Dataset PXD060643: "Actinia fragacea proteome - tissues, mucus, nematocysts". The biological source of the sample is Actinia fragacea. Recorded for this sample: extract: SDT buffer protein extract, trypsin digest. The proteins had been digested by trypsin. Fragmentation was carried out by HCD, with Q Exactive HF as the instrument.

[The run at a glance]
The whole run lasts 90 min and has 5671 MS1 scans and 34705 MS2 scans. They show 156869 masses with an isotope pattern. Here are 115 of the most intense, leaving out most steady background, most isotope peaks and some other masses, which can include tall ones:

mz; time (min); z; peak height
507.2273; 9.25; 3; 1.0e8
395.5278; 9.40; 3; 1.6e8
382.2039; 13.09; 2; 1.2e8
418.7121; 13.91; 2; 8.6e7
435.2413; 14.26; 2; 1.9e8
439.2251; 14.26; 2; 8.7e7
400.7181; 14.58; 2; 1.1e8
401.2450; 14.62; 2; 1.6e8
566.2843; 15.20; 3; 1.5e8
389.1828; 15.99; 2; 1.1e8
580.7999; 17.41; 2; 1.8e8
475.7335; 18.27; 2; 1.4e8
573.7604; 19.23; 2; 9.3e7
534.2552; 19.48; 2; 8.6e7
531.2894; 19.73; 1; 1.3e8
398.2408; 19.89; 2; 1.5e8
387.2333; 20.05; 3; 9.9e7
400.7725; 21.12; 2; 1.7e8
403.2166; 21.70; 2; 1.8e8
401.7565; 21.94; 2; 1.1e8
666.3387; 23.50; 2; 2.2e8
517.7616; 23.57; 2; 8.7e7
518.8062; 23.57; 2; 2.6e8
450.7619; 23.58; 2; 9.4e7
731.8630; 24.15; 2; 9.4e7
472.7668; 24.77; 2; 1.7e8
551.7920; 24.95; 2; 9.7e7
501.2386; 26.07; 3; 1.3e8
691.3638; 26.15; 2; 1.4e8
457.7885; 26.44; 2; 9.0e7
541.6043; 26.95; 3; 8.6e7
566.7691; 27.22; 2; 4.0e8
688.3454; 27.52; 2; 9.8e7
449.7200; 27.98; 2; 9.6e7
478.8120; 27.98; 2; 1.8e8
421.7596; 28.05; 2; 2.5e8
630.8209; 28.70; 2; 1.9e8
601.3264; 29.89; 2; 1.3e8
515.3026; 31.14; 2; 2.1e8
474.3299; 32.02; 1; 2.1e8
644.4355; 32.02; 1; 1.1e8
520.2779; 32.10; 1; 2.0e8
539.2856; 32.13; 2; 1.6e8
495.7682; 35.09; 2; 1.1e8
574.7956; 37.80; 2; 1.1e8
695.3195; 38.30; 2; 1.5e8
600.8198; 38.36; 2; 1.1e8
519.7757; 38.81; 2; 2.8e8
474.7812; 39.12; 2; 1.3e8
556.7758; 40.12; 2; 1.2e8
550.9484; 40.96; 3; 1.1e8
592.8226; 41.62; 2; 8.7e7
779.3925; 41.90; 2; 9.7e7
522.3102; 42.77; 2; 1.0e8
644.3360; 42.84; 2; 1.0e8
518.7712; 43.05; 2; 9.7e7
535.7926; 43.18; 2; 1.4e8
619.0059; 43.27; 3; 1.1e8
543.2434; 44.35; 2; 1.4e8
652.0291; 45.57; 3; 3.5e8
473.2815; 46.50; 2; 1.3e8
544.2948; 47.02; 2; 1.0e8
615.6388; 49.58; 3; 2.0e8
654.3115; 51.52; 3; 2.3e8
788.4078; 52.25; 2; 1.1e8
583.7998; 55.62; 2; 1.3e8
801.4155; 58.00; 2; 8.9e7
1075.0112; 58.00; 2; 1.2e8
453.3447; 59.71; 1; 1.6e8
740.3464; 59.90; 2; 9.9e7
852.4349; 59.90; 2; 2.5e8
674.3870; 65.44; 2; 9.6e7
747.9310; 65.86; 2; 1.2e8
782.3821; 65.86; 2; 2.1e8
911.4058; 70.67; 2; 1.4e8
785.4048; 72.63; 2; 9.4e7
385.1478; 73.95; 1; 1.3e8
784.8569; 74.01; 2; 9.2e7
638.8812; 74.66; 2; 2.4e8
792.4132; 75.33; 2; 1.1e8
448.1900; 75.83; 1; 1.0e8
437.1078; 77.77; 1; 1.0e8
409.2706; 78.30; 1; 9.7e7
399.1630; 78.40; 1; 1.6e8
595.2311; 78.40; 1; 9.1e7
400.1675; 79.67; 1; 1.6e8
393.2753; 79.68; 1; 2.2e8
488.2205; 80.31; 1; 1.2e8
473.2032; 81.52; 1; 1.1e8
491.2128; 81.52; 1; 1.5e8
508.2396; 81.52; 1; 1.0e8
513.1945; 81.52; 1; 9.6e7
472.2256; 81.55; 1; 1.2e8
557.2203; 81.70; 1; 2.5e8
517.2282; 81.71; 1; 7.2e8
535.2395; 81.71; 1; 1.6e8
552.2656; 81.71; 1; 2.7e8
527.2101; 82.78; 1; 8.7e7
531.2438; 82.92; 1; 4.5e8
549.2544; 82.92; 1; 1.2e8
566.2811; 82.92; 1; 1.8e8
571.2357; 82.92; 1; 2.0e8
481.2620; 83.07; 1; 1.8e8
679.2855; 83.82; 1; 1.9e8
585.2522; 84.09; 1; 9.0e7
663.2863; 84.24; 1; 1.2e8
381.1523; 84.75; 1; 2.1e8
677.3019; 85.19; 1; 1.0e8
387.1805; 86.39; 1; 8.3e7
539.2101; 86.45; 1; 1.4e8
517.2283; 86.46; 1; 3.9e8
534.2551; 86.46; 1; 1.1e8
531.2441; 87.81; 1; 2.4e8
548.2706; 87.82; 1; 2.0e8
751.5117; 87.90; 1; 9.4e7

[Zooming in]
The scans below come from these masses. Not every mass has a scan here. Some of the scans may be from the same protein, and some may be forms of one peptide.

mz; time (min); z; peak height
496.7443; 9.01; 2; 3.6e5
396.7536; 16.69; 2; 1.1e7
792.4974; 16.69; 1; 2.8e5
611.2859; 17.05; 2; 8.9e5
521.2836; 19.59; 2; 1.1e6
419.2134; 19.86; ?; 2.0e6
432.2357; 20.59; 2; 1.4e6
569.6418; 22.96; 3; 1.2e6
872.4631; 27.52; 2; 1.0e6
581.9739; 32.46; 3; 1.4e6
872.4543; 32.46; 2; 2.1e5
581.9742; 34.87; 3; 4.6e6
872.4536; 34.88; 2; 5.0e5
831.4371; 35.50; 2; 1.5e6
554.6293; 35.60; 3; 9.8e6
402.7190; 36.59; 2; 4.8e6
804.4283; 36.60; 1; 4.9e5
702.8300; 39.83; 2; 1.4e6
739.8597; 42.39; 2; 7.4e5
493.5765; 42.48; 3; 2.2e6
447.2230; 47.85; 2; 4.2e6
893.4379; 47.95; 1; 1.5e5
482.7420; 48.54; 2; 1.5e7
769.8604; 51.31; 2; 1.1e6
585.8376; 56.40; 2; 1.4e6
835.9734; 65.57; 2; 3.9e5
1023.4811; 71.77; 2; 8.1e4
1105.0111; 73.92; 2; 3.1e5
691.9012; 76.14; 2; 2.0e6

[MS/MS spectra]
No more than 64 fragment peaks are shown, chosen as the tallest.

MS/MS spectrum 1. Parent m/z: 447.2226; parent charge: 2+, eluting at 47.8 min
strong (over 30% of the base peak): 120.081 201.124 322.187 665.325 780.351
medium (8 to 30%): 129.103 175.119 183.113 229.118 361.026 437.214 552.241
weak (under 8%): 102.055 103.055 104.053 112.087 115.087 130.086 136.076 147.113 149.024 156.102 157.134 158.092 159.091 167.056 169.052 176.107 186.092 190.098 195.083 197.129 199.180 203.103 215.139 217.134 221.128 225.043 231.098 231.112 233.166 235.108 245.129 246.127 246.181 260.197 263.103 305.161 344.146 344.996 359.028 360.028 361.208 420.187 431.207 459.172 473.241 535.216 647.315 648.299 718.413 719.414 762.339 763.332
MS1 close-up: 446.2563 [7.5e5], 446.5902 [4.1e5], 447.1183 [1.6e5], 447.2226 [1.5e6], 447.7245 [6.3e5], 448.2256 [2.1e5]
Fragment annotation: 112.087: immonium R-NH3; 120.081: immonium F; 158.092: y1-NH3; 175.119: y1; 201.124: a2; 229.118: b2; 235.108: int DF-CO; 263.103: int DF; 305.161: y2-NH3; 322.187: y2; 344.146: int DLD; 420.187: y3-NH3; 437.214: y3; 459.172: int DLDD; 535.216: y4-NH3; 552.241: y4; 647.315: y5-H2O; 648.299: y5-NH3; 665.325: y5; 762.339: y6-H2O; 763.332: y6-NH3; 780.351: y6
Rank 1: IDLDDFR
Confidence: 99%
Next best: none
Source protein: Acidic mammalian chitinase-like (LOC116288316, A0A6P8HE76, Actinia tenebrosa)

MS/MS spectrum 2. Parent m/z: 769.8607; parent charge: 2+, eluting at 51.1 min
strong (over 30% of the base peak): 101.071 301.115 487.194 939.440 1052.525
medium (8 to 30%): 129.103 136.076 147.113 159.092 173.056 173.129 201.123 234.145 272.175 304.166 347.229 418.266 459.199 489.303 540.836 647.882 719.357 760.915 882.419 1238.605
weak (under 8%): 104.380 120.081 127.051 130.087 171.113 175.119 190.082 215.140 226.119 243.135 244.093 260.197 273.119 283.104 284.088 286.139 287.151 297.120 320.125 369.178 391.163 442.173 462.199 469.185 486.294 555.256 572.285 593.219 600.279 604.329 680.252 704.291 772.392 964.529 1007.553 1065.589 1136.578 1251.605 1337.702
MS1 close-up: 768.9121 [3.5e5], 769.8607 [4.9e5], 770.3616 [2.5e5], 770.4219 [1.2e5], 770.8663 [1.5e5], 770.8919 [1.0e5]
Fragment annotation: 101.071: immonium Q; 129.103: y1-H2O; 130.087: y1-NH3; 136.076: immonium Y; 147.113: y1; 159.092: immonium W; 171.113: int IG; 173.056: b2; 173.129: int SL-CO; 201.123: int SL; 244.093: int DQ; 260.197: y2; 273.119: a3; 283.104: b3-H2O; 284.088: b3-NH3; 301.115: b3; 347.229: y3; 418.266: y4; 459.199: a4; 469.185: b4-H2O; 487.194: b4; 489.303: y5; 572.285: a5; 600.279: b5; 604.329: y6; 719.357: y7; 882.419: y8; 939.440: y9; 1052.525: y10; 1238.605: y11
Rank 1: GDQWIGYDDAASLK
Confidence: 99%
Next best: none
Source protein: Acidic mammalian chitinase-like (LOC116288316, A0A6P8HE76, Actinia tenebrosa)

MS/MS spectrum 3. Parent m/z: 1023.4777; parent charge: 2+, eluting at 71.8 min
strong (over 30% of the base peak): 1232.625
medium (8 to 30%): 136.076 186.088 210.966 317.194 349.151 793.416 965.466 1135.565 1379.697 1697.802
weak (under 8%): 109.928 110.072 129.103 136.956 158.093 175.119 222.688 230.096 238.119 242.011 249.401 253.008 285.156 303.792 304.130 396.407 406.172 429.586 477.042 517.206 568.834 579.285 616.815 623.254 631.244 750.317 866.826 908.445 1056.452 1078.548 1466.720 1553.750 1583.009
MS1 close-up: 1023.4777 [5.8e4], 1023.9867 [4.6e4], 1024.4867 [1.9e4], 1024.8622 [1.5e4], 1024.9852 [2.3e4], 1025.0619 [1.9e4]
Fragment annotation: 136.076: immonium Y; 158.093: a2; 175.119: y1; 186.088: b2; 317.194: y3; 349.151: b3; 406.172: b4; 579.285: y5; 616.815: y12^2+; 793.416: y7; 908.445: y8; 965.466: y9; 1078.548: y10; 1135.565: y11; 1232.625: y12; 1379.697: y13; 1466.720: y14; 1553.750: y15; 1697.802: y17
Rank 1: NAYGSSSFPGIGDTLFDAAR
Confidence: 99%
Next best: none
Source protein: glutamate carboxypeptidase II (LOC116287417, A0A6P8HBS9, Actinia tenebrosa)

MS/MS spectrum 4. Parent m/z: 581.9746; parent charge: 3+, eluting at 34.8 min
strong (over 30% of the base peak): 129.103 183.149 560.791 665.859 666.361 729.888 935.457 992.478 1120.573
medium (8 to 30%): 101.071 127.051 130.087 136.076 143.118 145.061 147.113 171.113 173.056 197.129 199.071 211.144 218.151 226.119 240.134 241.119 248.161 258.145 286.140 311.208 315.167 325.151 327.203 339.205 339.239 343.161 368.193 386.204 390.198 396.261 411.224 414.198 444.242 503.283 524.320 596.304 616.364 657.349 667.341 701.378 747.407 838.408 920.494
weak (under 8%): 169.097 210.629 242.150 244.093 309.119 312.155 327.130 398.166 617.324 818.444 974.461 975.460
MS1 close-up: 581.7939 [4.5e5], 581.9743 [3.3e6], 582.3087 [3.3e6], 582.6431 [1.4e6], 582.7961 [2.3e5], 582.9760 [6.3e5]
Fragment annotation: 101.071: immonium Q; 129.103: y1-H2O; 130.087: y1-NH3; 136.076: immonium Y; 143.118: int GL-CO; 145.061: a2; 147.113: y1; 169.097: int AP; 171.113: int GL; 173.056: b2; 183.149: int PI-CO; 211.144: int PI; 226.119: int GAP; 242.150: int LGA; 248.161: y2; 258.145: a3; 286.140: b3; 315.167: a4; 325.151: b4-H2O; 339.205: int LGAP; 339.239: int PIK; 343.161: b4; 386.204: a5; 396.261: int PIKG; 411.224: y3; 414.198: b5; 560.791: y11^2+; 596.304: y5; 657.349: y13-NH3^2+; 665.859: y13^2+; 666.361: y13^2+ 13C; 667.341: y6; 701.378: y14^2+; 729.888: y15^2+; 838.408: y8; 935.457: y9; 974.461: y10-H2O; 975.460: y10-NH3; 992.478: y10; 1120.573: y11
Rank 1: N[Deamidated]GLGAPIKGPGNAGQYTK
Confidence: 95%
Next best: none
Source protein: Acidic mammalian chitinase-like (LOC116288316, A0A6P8HE76, Actinia tenebrosa)

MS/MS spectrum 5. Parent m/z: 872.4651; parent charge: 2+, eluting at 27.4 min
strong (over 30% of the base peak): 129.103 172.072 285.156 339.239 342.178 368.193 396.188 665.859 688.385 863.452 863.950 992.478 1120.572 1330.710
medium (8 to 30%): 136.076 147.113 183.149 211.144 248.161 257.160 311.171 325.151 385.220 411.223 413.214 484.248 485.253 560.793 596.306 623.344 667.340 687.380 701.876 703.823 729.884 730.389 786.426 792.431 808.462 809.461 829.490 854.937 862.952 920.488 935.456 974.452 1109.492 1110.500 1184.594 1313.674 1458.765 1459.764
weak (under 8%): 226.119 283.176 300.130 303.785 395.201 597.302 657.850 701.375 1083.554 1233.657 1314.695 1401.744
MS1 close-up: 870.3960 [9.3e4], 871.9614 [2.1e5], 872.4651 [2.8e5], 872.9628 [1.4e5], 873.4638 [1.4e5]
Fragment annotation: 129.103: y1-H2O; 136.076: immonium Y; 147.113: y1; 172.072: b2; 183.149: int PI-CO; 211.144: int PI; 226.119: int GAP; 248.161: y2; 257.160: a3; 283.176: int KGP; 285.156: b3; 300.130: int GNAG; 325.151: b4-NH3; 339.239: int PIK; 342.178: b4; 385.220: a5; 395.201: b5-H2O; 396.188: b5-NH3; 411.223: y3; 413.214: b5; 560.793: y11^2+; 596.306: y5; 623.344: b7; 657.850: b15-H2O^2+; 665.859: y13^2+; 667.340: y6; 701.375: y14^2+; 701.876: y14^2+ 13C; 729.884: y15^2+; 730.389: y15^2+ 13C; 786.426: y16^2+; 808.462: b9; 809.461: b9 13C; 862.952: precursor-H2O^2+; 863.452: precursor-NH3^2+; 863.950: precursor-NH3^2+ 13C; 935.456: y9; 992.478: y10; 1120.572: y11; 1233.657: y12; 1313.674: y13-NH3; 1314.695: b15-H2O; 1330.710: y13; 1401.744: y14; 1458.765: y15; 1459.764: y15 13C
Rank 1: NGLGAPIKGPGNAGQYTK as its M+1 isotope
Confidence: 99%
Next best: none
Source protein: Acidic mammalian chitinase-like (LOC116288316, A0A6P8HE76, Actinia tenebrosa)

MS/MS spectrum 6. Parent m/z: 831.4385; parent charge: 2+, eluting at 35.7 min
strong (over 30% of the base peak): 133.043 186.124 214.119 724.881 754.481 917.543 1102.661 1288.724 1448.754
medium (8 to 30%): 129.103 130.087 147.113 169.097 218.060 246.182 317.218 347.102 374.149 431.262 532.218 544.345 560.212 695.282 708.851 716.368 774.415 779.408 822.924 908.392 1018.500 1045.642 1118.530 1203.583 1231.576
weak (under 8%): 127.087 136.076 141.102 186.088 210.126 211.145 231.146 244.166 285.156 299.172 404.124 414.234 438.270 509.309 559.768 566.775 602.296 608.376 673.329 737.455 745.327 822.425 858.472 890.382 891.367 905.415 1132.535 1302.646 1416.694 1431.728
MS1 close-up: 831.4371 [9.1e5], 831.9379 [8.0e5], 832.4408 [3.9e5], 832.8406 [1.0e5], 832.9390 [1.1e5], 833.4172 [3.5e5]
Fragment annotation: 129.103: y1-H2O; 130.087: y1-NH3; 133.043: immonium C(cam); 136.076: immonium Y; 147.113: y1; 186.088: int NA; 186.124: a2; 211.145: int PL; 214.119: b2; 218.060: int C[Carbamidomethyl]G; 246.182: y2; 285.156: int NAV; 299.172: int INA; 317.218: y3; 347.102: int C[Carbamidomethyl]GE; 374.149: b3; 404.124: int C[Carbamidomethyl]GEG; 414.234: y4-NH3; 431.262: y4; 438.270: int PLIN; 509.309: int PLINA; 532.218: a5; 544.345: y5; 559.768: b10^2+; 560.212: b5; 608.376: int PLINAV; 673.329: b12^2+; 708.851: b13^2+; 716.368: y13-NH3^2+; 724.881: y13^2+; 737.455: y7-NH3; 745.327: b7; 754.481: y7; 774.415: y14^2+; 822.425: precursor-H2O^2+; 822.924: precursor-NH3^2+; 890.382: b8-H2O; 891.367: b8-NH3; 908.392: b8; 917.543: y8; 1045.642: y9; 1102.661: y10; 1118.530: b10; 1288.724: y12; 1416.694: b13; 1431.728: y13-NH3; 1448.754: y13
Rank 1: NVC[Carbamidomethyl]GEGKYPLINAVK
Confidence: 99%
Next best: none
Source protein: Acidic mammalian chitinase-like (LOC116288316, A0A6P8HE76, Actinia tenebrosa)

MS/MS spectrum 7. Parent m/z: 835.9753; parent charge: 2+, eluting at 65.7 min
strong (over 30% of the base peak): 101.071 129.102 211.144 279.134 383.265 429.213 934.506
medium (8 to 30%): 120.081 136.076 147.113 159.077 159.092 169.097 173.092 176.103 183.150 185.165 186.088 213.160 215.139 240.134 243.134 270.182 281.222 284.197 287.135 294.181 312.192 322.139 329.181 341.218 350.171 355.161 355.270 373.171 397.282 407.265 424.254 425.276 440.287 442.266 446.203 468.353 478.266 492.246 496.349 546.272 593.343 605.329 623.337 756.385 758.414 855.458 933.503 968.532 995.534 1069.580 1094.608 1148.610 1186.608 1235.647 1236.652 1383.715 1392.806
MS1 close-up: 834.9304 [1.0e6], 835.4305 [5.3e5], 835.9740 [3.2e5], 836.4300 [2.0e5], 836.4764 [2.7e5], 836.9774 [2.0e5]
Fragment annotation: 136.076: immonium Y; 183.150: a2; 211.144: b2; 279.134: y2; 294.181: int PLT-H2O; 312.192: int PLT; 350.171: y3; 397.282: a4; 407.265: b4-H2O; 425.276: b4; 478.266: y4; 995.534: b9; 1094.608: b10; 1392.806: b13
Rank 1: LPLTIVNDEVVKAPY
Confidence: 95%
Next best: none
Source protein: Acidic mammalian chitinase-like (LOC116288316, A0A6P8HE76, Actinia tenebrosa)

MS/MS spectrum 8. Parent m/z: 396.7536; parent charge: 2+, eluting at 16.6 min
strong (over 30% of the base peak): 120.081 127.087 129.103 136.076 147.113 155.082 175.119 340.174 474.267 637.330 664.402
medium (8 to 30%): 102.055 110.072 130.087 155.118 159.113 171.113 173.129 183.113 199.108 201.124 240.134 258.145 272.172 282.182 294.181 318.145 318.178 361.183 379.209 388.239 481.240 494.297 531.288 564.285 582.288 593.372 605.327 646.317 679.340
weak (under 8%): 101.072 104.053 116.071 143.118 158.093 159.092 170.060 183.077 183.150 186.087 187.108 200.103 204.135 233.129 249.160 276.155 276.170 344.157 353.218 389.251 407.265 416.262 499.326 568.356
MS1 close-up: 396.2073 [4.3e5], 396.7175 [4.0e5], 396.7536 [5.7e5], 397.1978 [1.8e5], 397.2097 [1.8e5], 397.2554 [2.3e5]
Fragment annotation: 129.103: y1-H2O; 130.087: y1-NH3; 136.076: immonium Y; 147.113: y1; 183.113: b2-NH3; 201.124: y2-NH3; 282.182: b3-NH3; 388.239: precursor-NH3^2+; 494.297: y4; 593.372: y5; 664.402: y6
Rank 1: KAVYLAK
Confidence: 85%
Next best: none
Source protein: Helicase with zinc finger domain 2-like (LOC116299904, A0A6P8IDQ1, Actinia tenebrosa)

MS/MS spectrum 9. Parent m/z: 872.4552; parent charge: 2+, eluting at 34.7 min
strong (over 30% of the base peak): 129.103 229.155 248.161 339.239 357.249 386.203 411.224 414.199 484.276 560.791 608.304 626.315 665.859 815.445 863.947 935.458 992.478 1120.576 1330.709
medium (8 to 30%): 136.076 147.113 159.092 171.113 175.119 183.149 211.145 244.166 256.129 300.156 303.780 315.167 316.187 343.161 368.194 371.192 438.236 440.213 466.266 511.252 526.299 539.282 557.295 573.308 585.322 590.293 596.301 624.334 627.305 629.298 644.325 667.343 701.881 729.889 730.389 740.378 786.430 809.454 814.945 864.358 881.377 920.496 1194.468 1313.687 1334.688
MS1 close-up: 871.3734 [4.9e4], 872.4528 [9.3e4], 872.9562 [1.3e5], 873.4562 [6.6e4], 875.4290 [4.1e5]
The same neutral mass as scan 4, in a different charge state and at about the same time. The peaks in common include scan 4's y5, y6, y9, y10, y11, y11^2+, y13^2+ and y15^2+.
Fragment annotation: 129.103: y1-H2O; 136.076: immonium Y; 147.113: y1; 171.113: int GL; 183.149: int PI-CO; 211.145: int PI; 248.161: y2; 315.167: a4; 339.239: int PIK; 343.161: b4; 386.203: a5; 411.224: y3; 414.199: b5; 511.252: b6; 539.282: y4; 560.791: y11^2+; 596.301: y5; 624.334: b7; 665.859: y13^2+; 667.343: y6; 729.889: y15^2+; 730.389: y15^2+ 13C; 786.430: y16^2+; 809.454: b9; 814.945: y17^2+; 815.445: y17^2+ 13C; 863.947: precursor-NH3^2+; 935.458: y9; 992.478: y10; 1120.576: y11; 1313.687: y13-NH3; 1330.709: y13
Rank 1: N[Deamidated]GLGAPIKGPGNAGQYTK
Confidence: 99%
Next best: none
Source protein: Acidic mammalian chitinase-like (LOC116288316, A0A6P8HE76, Actinia tenebrosa)

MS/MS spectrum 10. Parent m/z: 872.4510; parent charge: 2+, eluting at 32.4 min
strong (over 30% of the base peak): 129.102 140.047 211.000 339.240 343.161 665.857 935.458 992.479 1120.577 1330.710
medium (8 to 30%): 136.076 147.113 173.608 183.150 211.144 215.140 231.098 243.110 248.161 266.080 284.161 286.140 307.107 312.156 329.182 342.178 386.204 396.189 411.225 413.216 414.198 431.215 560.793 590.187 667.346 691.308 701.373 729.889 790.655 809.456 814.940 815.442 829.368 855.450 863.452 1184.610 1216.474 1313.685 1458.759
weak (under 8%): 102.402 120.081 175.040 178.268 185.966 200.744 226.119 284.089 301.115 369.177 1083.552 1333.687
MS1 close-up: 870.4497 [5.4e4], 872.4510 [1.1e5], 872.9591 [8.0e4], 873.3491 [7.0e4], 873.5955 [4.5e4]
Same precursor as scan 9, but 2 min earlier. The peaks in common include that scan's y9, y10, y11, y11^2+, y13, y13^2+, y15^2+ and y17^2+.
Fragment annotation: 129.102: y1-H2O; 136.076: immonium Y; 147.113: y1; 183.150: int PI-CO; 211.144: int PI; 226.119: int GAP; 243.110: int GNA; 248.161: y2; 286.140: b3; 339.240: int PIK; 343.161: b4; 386.204: a5; 396.189: b5-H2O; 411.225: y3; 414.198: b5; 560.793: y11^2+; 665.857: y13^2+; 667.346: y6; 701.373: y14^2+; 729.889: y15^2+; 809.456: b9; 814.940: y17^2+; 815.442: y17^2+ 13C; 863.452: precursor-H2O^2+; 935.458: y9; 992.479: y10; 1120.577: y11; 1313.685: y13-NH3; 1330.710: y13; 1333.687: b15; 1458.759: y15
Rank 1: N[Deamidated]GLGAPIKGPGNAGQYTK
Confidence: 90%
Next best: none
Source protein: Acidic mammalian chitinase-like (LOC116288316, A0A6P8HE76, Actinia tenebrosa)

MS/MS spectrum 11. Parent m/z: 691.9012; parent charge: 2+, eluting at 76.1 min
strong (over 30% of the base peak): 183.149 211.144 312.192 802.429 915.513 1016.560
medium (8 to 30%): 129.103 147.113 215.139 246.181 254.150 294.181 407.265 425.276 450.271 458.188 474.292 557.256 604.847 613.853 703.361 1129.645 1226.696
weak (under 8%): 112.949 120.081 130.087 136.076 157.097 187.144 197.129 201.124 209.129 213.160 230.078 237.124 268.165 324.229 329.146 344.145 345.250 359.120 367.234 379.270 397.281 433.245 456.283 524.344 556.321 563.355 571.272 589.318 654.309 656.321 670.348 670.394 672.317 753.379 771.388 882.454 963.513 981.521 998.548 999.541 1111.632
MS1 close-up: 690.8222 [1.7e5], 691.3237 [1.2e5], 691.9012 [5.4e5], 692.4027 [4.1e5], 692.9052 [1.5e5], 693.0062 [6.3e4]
Fragment annotation: 129.103: a1; 130.087: y1-NH3; 147.113: y1; 157.097: b1; 183.149: int PL-CO; 187.144: int LT-CO; 197.129: int LT-H2O; 211.144: int PL; 213.160: int IV; 215.139: int LT; 230.078: int ND; 246.181: y2; 254.150: b2; 294.181: int PLT-H2O; 312.192: int PLT; 329.146: int VND; 344.145: int DEV; 345.250: y3; 359.120: int NDE; 367.234: b3; 425.276: int PLTI; 450.271: b4-H2O; 456.283: y4-H2O; 458.188: int VNDE; 474.292: y4; 524.344: int PLTIV; 556.321: y10-H2O^2+; 563.355: b5-H2O; 589.318: y5; 604.847: y11-H2O^2+; 613.853: y11^2+; 703.361: y6; 802.429: y7; 915.513: y8; 998.548: y9-H2O; 999.541: y9-NH3; 1016.560: y9; 1111.632: y10-H2O; 1129.645: y10; 1226.696: y11
Rank 1: [Carbamyl]-LPLTIVNDEVVK
Confidence: 80%
Next best: none
Source protein: Acidic mammalian chitinase-like (LOC116288316, A0A6P8HE76, Actinia tenebrosa), if the peptide is right

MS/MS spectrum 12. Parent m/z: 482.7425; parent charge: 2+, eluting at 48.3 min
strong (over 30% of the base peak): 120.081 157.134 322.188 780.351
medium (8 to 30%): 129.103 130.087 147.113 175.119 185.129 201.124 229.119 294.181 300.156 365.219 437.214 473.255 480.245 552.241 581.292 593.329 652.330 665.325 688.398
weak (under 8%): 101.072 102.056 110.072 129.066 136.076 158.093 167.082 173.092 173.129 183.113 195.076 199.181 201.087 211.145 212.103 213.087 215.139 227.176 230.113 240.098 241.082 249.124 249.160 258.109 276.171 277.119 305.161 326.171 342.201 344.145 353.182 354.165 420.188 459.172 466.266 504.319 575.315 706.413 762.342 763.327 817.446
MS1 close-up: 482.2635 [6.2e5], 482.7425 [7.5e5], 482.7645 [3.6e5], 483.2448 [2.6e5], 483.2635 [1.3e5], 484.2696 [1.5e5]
Relative to scan 1, this peptide measures about 71.04 Da heavier. Shared peaks include scan 1's y1, y2, y3, y4, y5 and y6. Moved by the same mass: that scan's b2 to 300.156 (b3 here).
Fragment annotation: 120.081: immonium F; 157.134: a2; 158.093: y1-NH3; 175.119: y1; 185.129: b2; 201.124: int ID-CO; 229.119: int ID; 300.156: b3; 305.161: y2-NH3; 322.188: y2; 342.201: int IDL; 344.145: int DLD; 420.188: y3-NH3; 437.214: y3; 459.172: int DLDD; 552.241: y4; 665.325: y5; 762.342: y6-H2O; 763.327: y6-NH3; 780.351: y6
Rank 1: AIDLDDFR
Confidence: 99%
Next best: none
Source protein: Acidic mammalian chitinase-like (LOC116288316, A0A6P8HE76, Actinia tenebrosa)

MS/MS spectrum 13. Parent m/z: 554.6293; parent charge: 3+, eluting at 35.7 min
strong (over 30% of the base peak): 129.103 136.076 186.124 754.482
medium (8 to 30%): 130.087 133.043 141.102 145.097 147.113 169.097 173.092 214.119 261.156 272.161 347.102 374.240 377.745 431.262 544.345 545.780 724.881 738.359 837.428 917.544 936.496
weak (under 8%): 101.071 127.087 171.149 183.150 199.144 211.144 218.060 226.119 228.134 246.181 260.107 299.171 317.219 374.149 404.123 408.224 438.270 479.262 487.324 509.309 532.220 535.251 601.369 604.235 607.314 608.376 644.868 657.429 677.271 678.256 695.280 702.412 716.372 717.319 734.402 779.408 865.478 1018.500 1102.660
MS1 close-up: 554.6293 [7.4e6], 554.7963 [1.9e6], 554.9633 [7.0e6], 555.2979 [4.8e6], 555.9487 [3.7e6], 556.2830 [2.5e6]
Same neutral mass as scan 6, in a different charge state and at about the same time. Recurring here: scan 6's y2, y3, y4, y5, y7, y8, y10 and y13^2+.
Fragment annotation: 129.103: y1-H2O; 130.087: y1-NH3; 133.043: immonium C(cam); 136.076: immonium Y; 147.113: y1; 183.150: int PL-CO; 186.124: a2; 211.144: int PL; 214.119: b2; 218.060: int C[Carbamidomethyl]G; 228.134: int IN; 246.181: y2; 260.107: int VC[Carbamidomethyl]; 299.171: int INA; 317.219: y3; 347.102: int C[Carbamidomethyl]GE; 374.149: b3; 377.745: y7^2+; 404.123: int C[Carbamidomethyl]GEG; 431.262: y4; 438.270: int PLIN; 509.309: int PLINA; 544.345: y5; 608.376: int PLINAV; 644.868: y12^2+; 657.429: y6; 716.372: y13-NH3^2+; 724.881: y13^2+; 754.482: y7; 917.544: y8; 1102.660: y10
Rank 1: NVC[Carbamidomethyl]GEGKYPLINAVK
Confidence: 99%
Next best: none
Source protein: Acidic mammalian chitinase-like (LOC116288316, A0A6P8HE76, Actinia tenebrosa)

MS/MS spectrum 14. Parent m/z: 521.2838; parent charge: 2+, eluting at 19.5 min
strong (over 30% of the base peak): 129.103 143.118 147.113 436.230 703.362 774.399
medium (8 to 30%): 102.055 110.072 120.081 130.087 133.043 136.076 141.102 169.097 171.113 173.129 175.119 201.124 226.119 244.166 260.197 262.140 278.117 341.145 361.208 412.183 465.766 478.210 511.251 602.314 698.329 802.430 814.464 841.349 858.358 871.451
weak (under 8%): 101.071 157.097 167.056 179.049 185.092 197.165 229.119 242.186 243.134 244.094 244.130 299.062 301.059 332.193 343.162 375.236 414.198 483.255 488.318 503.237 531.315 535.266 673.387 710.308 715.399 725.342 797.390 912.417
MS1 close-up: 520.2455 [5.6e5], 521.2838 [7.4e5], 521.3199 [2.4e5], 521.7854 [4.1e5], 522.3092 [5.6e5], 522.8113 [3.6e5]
Fragment annotation: 129.103: y1-H2O; 130.087: y1-NH3; 143.118: a2; 147.113: y1; 171.113: b2; 226.119: int PAG; 244.094: int AGD; 244.130: y2-H2O; 262.140: y2; 341.145: int PAGD; 343.162: int GDAV; 361.208: y3; 412.183: int PAGDA; 436.230: y9^2+; 483.255: a6; 511.251: b6; 531.315: y5; 703.362: y7; 774.399: y8; 871.451: y9
Rank 1: AVPAGDAVVDK
Confidence: 99%
Next best: none
Source protein: Acidic mammalian chitinase-like (LOC116288316, A0A6P8HE76, Actinia tenebrosa)

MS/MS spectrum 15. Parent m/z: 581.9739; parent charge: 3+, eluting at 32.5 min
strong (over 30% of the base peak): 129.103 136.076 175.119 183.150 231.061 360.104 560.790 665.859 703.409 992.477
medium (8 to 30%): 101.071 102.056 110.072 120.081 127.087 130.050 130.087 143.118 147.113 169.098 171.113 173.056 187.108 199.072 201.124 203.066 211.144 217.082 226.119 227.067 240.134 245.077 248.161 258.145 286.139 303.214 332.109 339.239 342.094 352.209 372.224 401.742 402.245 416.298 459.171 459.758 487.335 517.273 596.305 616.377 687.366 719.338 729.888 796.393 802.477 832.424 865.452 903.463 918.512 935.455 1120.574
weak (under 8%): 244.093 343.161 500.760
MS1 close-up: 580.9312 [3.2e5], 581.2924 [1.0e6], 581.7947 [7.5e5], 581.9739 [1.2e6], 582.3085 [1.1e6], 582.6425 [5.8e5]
Same precursor as scan 4, but 2 min earlier. The peaks in common include scan 4's y2, y5, y9, y10, y11, y11^2+, y13^2+ and y15^2+.
Fragment annotation: 101.071: immonium Q; 129.103: y1-H2O; 130.087: y1-NH3; 136.076: immonium Y; 147.113: y1; 173.056: b2; 226.119: int GAP; 248.161: y2; 258.145: a3; 286.139: b3; 339.239: int PIK; 343.161: b4; 560.790: y11^2+; 596.305: y5; 665.859: y13^2+; 729.888: y15^2+; 935.455: y9; 992.477: y10; 1120.574: y11
Rank 1: N[Deamidated]GLGAPIKGPGNAGQYTK
Confidence: 95%
Next best: none
Source protein: Acidic mammalian chitinase-like (LOC116288316, A0A6P8HE76, Actinia tenebrosa)

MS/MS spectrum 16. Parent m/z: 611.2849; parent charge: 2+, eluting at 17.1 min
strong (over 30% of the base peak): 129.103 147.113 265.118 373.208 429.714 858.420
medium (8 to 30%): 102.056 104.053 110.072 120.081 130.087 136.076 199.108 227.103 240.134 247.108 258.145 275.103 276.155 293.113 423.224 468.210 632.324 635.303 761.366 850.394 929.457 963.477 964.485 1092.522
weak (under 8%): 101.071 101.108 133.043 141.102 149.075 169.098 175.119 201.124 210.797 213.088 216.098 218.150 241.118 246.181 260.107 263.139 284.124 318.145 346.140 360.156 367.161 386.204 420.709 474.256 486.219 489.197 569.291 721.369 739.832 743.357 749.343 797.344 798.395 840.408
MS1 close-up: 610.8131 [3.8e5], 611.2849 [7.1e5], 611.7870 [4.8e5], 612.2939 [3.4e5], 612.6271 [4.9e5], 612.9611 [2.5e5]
Fragment annotation: nothing assigned
Rank 1: not identified

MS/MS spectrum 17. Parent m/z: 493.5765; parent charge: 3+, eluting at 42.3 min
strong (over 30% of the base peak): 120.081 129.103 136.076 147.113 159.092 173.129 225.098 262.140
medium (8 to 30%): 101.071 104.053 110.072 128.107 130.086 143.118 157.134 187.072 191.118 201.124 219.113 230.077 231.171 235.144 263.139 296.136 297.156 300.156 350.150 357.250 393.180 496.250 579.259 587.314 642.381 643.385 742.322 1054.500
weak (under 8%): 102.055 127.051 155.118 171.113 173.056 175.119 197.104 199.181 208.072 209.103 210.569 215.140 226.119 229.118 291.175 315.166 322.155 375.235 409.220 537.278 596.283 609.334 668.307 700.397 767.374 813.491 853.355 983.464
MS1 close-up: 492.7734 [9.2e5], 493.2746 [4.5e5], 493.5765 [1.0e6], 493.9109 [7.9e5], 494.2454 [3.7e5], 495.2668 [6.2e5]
Fragment annotation: 101.071: immonium Q; 104.053: immonium M; 110.072: immonium H; 129.103: y1-H2O; 130.086: y1-NH3; 136.076: immonium Y; 147.113: y1; 159.092: immonium W; 173.129: a2; 197.104: int SH-CO; 201.124: b2; 209.103: int HA; 225.098: int SH; 262.140: y2; 296.136: int SHA; 322.155: int YW-CO; 350.150: int YW; 393.180: y3; 409.220: int SHAL; 496.250: b5; 579.259: y4; 596.283: y9^2+; 609.334: b6; 742.322: y5; 853.355: y6-NH3; 983.464: y7; 1054.500: y8
Rank 1: TVSHALQYWMDK
Confidence: 99%
Next best: none
Source protein: Acidic mammalian chitinase-like (LOC116288316, A0A6P8HE76, Actinia tenebrosa)

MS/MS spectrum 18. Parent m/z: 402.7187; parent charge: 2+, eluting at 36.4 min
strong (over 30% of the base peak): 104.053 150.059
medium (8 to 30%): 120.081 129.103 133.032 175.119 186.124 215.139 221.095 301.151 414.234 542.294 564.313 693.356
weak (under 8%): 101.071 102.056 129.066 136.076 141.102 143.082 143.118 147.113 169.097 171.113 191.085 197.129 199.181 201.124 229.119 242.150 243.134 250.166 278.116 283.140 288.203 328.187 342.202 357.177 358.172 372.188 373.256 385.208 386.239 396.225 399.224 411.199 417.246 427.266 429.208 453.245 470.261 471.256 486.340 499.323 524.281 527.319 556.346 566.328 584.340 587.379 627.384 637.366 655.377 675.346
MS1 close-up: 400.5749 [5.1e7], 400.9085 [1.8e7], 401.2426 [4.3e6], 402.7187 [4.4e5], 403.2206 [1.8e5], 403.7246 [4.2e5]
Fragment annotation: 101.071: int GA-CO; 104.053: immonium M; 129.066: int GA; 143.118: int LG-CO; 150.059: y1; 169.097: b2-NH3; 171.113: int LG; 186.124: b2; 201.124: int DL-CO; 221.095: y2; 229.119: int DL; 242.150: int LGA; 278.116: y3; 283.140: b3-H2O; 301.151: b3; 342.202: int DLL; 386.239: a4; 396.225: b4-H2O; 399.224: int DLLG; 414.234: b4; 499.323: a5; 527.319: b5; 556.346: a6; 566.328: b6-H2O; 584.340: b6; 627.384: a7; 637.366: b7-H2O; 655.377: b7
Rank 1: GKDLLGAM
Confidence: 99%
Next best: none
Source protein: Acidic mammalian chitinase-like (LOC116288316, A0A6P8HE76, Actinia tenebrosa)

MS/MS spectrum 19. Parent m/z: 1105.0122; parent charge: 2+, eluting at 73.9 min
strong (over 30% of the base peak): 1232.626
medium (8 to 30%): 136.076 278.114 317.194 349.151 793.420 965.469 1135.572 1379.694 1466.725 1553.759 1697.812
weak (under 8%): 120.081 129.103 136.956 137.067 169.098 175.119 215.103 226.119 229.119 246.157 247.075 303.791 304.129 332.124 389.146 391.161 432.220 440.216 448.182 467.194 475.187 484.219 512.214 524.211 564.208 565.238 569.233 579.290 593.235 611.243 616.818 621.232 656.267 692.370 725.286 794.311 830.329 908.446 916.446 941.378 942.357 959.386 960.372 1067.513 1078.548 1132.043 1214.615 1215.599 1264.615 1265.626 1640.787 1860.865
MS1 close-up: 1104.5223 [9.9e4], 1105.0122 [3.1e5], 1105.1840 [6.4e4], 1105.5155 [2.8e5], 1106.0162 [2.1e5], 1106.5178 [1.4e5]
Compared with scan 3, the neutral mass is about 163.07 Da heavier. Recurring here: that scan's y10, y11, y12, y12^2+, y13, y14, y15 and y17. Shifted by that mass: scan 3's b2 to 349.151 (b3 here), b3 to 512.214 (b4 here), b4 to 569.233 (b5 here).
Fragment annotation: 120.081: immonium F; 136.076: immonium Y; 175.119: y1; 246.157: y2; 278.114: b2; 317.194: y3; 332.124: b3-NH3; 349.151: b3; 432.220: y4; 440.216: int PGIGD; 484.219: a4; 512.214: b4; 569.233: b5; 579.290: y5; 616.818: y12^2+; 656.267: b6; 692.370: y6; 725.286: b7-H2O; 793.420: y7; 830.329: b8; 908.446: y8; 959.386: b9-H2O; 960.372: b9-NH3; 965.469: y9; 1078.548: y10; 1135.572: y11; 1214.615: y12-H2O; 1215.599: y12-NH3; 1232.626: y12; 1379.694: y13; 1466.725: y14; 1553.759: y15; 1640.787: y16; 1697.812: y17; 1860.865: y18
Rank 1: YNAYGSSSFPGIGDTLFDAAR
Confidence: 99%
Next best: none
Source protein: glutamate carboxypeptidase II (LOC116287417, A0A6P8HBS9, Actinia tenebrosa)

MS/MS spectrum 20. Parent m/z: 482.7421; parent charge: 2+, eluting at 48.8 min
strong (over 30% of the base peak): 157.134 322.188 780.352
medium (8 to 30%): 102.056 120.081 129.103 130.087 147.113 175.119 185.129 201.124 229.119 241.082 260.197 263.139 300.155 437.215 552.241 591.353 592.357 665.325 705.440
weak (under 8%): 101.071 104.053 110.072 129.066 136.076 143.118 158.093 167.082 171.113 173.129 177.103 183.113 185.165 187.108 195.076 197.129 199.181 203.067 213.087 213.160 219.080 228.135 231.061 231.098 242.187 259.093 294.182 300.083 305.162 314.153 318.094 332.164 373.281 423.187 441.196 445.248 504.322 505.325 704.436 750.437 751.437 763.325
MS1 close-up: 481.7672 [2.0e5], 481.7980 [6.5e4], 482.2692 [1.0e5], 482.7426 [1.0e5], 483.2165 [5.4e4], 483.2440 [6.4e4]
Same precursor as scan 12. Shared peaks include that scan's b2, b3, y1, y2, y3, y4, y5 and y6.
Fragment annotation: 120.081: immonium F; 157.134: a2; 158.093: y1-NH3; 175.119: y1; 185.129: b2; 201.124: int ID-CO; 203.067: int DD-CO; 229.119: int ID; 231.061: int DD; 300.155: b3; 305.162: y2-NH3; 322.188: y2; 437.215: y3; 552.241: y4; 665.325: y5; 763.325: y6-NH3; 780.352: y6
Rank 1: AIDLDDFR
Confidence: 99%
Next best: none
Source protein: Acidic mammalian chitinase-like (LOC116288316, A0A6P8HE76, Actinia tenebrosa)

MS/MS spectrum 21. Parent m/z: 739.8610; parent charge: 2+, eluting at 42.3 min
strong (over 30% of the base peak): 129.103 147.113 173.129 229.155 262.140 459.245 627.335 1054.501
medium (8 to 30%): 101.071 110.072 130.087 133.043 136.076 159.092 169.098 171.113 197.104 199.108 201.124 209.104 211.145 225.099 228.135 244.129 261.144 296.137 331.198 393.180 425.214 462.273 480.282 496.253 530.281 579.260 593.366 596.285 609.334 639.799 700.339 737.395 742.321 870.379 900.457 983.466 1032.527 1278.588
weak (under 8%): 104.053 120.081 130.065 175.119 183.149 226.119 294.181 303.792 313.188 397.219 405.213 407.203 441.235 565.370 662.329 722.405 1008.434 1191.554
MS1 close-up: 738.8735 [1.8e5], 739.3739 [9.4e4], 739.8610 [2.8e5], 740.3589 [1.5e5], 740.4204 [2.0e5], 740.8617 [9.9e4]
Same neutral mass as scan 17, at another charge and at about the same time. Shared peaks include that scan's y1, y2, y3, y4, y5, y7, y8 and y9^2+.
Fragment annotation: 101.071: immonium Q; 104.053: immonium M; 110.072: immonium H; 129.103: y1-H2O; 130.087: y1-NH3; 136.076: immonium Y; 147.113: y1; 159.092: immonium W; 173.129: a2; 197.104: int SH-CO; 201.124: b2; 209.104: int HA; 225.099: int SH; 244.129: y2-H2O; 262.140: y2; 296.137: int SHA; 313.188: int ALQ; 393.180: y3; 397.219: a4; 405.213: int LQY; 407.203: b4-H2O; 425.214: b4; 496.253: b5; 579.260: y4; 596.285: y9^2+; 609.334: b6; 639.799: y10^2+; 737.395: b7; 742.321: y5; 870.379: y6; 900.457: b8; 983.466: y7; 1054.501: y8; 1191.554: y9; 1278.588: y10
Rank 1: TVSHALQYWMDK
Confidence: 99%
Next best: none
Source protein: Acidic mammalian chitinase-like (LOC116288316, A0A6P8HE76, Actinia tenebrosa)

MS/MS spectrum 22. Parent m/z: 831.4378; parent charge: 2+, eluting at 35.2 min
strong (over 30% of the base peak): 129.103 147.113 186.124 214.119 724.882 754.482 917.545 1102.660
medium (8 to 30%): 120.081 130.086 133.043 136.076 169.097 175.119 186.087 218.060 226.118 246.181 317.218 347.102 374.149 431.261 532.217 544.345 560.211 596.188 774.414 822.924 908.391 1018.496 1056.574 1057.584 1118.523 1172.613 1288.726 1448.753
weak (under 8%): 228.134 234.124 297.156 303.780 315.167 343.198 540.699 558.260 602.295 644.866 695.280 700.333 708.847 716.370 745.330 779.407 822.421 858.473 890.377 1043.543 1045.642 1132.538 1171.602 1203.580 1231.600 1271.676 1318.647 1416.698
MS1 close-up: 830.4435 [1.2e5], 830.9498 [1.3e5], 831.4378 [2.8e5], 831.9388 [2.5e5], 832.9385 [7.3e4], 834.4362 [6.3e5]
Same precursor as scan 6. Shared peaks include that scan's y7, y8, y9, y10, y12, y13, y13^2+ and y14^2+.
Fragment annotation: 129.103: y1-H2O; 130.086: y1-NH3; 133.043: immonium C(cam); 136.076: immonium Y; 147.113: y1; 186.087: int NA; 186.124: a2; 214.119: b2; 218.060: int C[Carbamidomethyl]G; 228.134: int IN; 246.181: y2; 297.156: int EGK-H2O; 315.167: int EGK; 317.218: y3; 347.102: int C[Carbamidomethyl]GE; 374.149: b3; 431.261: y4; 532.217: a5; 544.345: y5; 560.211: b5; 644.866: y12^2+; 700.333: b13-NH3^2+; 708.847: b13^2+; 716.370: y13-NH3^2+; 724.882: y13^2+; 745.330: b7; 754.482: y7; 774.414: y14^2+; 822.924: precursor-NH3^2+; 890.377: b8-H2O; 908.391: b8; 917.545: y8; 1045.642: y9; 1102.660: y10; 1118.523: b10; 1288.726: y12; 1416.698: b13; 1448.753: y13
Rank 1: NVC[Carbamidomethyl]GEGKYPLINAVK
Confidence: 99%
Next best: none
Source protein: Acidic mammalian chitinase-like (LOC116288316, A0A6P8HE76, Actinia tenebrosa)

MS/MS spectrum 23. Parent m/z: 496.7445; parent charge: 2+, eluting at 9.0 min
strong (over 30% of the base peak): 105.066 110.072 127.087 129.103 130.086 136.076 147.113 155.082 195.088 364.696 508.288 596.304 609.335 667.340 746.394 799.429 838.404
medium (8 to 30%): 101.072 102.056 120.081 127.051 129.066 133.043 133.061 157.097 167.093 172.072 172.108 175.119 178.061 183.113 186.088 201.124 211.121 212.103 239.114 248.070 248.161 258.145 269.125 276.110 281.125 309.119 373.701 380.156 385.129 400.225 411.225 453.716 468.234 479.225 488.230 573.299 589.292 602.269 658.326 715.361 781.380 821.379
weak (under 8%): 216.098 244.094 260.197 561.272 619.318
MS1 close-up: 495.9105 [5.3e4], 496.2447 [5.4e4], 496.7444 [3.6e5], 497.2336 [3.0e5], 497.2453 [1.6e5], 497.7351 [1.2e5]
Relative to scan 10, the neutral mass is about 751.41 Da lighter. Recurring here: scan 10's y1, y2, y3 and y6.
Fragment annotation: 101.072: immonium Q; 127.087: a2; 129.103: y1-H2O; 130.086: y1-NH3; 136.076: immonium Y; 147.113: y1; 155.082: b2; 212.103: b3; 248.161: y2; 269.125: int PGN; 309.119: b4-NH3; 380.156: b5-NH3; 411.225: y3; 468.234: y9^2+; 488.230: precursor-NH3^2+; 596.304: y5; 667.340: y6; 781.380: y7; 821.379: y8-NH3; 838.404: y8
Rank 1: GPGNAGQYTK
Confidence: 99%
Next best: none
Source protein: Acidic mammalian chitinase-like (LOC116288316, A0A6P8HE76, Actinia tenebrosa)

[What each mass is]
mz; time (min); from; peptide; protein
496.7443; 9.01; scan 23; GPGNAGQYTK; Acidic mammalian chitinase-like (A0A6P8HE76)
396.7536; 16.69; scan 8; KAVYLAK; Helicase with zinc finger domain 2-like (A0A6P8IDQ1)
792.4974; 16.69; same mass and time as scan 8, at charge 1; KAVYLAK; Helicase with zinc finger domain 2-like (A0A6P8IDQ1)
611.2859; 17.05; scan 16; unassigned; -
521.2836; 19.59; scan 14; AVPAGDAVVDK; Acidic mammalian chitinase-like (A0A6P8HE76)
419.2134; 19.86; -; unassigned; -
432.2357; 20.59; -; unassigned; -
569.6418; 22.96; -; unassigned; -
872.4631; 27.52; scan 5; NGLGAPIKGPGNAGQYTK as its M+1 isotope; Acidic mammalian chitinase-like (A0A6P8HE76)
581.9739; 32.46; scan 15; N[Deamidated]GLGAPIKGPGNAGQYTK; Acidic mammalian chitinase-like (A0A6P8HE76)
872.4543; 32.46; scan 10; N[Deamidated]GLGAPIKGPGNAGQYTK; Acidic mammalian chitinase-like (A0A6P8HE76)
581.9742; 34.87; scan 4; N[Deamidated]GLGAPIKGPGNAGQYTK; Acidic mammalian chitinase-like (A0A6P8HE76)
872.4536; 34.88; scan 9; N[Deamidated]GLGAPIKGPGNAGQYTK; Acidic mammalian chitinase-like (A0A6P8HE76)
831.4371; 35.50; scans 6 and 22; NVC[Carbamidomethyl]GEGKYPLINAVK; Acidic mammalian chitinase-like (A0A6P8HE76)
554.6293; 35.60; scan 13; NVC[Carbamidomethyl]GEGKYPLINAVK; Acidic mammalian chitinase-like (A0A6P8HE76)
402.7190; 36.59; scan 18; GKDLLGAM; Acidic mammalian chitinase-like (A0A6P8HE76)
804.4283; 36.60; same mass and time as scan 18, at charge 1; GKDLLGAM; Acidic mammalian chitinase-like (A0A6P8HE76)
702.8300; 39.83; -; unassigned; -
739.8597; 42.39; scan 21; TVSHALQYWMDK; Acidic mammalian chitinase-like (A0A6P8HE76)
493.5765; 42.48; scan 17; TVSHALQYWMDK; Acidic mammalian chitinase-like (A0A6P8HE76)
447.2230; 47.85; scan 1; IDLDDFR; Acidic mammalian chitinase-like (A0A6P8HE76)
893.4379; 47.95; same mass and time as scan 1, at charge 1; IDLDDFR; Acidic mammalian chitinase-like (A0A6P8HE76)
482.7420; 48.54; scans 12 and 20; AIDLDDFR; Acidic mammalian chitinase-like (A0A6P8HE76)
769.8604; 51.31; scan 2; GDQWIGYDDAASLK; Acidic mammalian chitinase-like (A0A6P8HE76)
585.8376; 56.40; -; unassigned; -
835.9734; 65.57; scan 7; LPLTIVNDEVVKAPY; Acidic mammalian chitinase-like (A0A6P8HE76)
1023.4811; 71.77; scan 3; NAYGSSSFPGIGDTLFDAAR; glutamate carboxypeptidase II (A0A6P8HBS9)
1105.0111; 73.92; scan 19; YNAYGSSSFPGIGDTLFDAAR; glutamate carboxypeptidase II (A0A6P8HBS9)
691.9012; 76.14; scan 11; [Carbamyl]-LPLTIVNDEVVK (uncertain); Acidic mammalian chitinase-like (A0A6P8HE76), if the peptide is right

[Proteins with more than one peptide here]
- Scans 1, 2, 4, 5, 6, 7, 9, 10, 12, 13, 14, 15, 17, 18, 20, 21, 22 and 23: 10 peptides of Acidic mammalian chitinase-like (LOC116288316, A0A6P8HE76, Actinia tenebrosa). These scans cover residues 186-196, 240-251, 277-294, 307-321, 325-338, 347-354 and 357-379 of its 428 residues. Scan 11 may belong here too.
- Scans 3 and 19: 2 peptides of glutamate carboxypeptidase II (LOC116287417, A0A6P8HBS9, Actinia tenebrosa). These scans cover residues 712-732 of its 769 residues.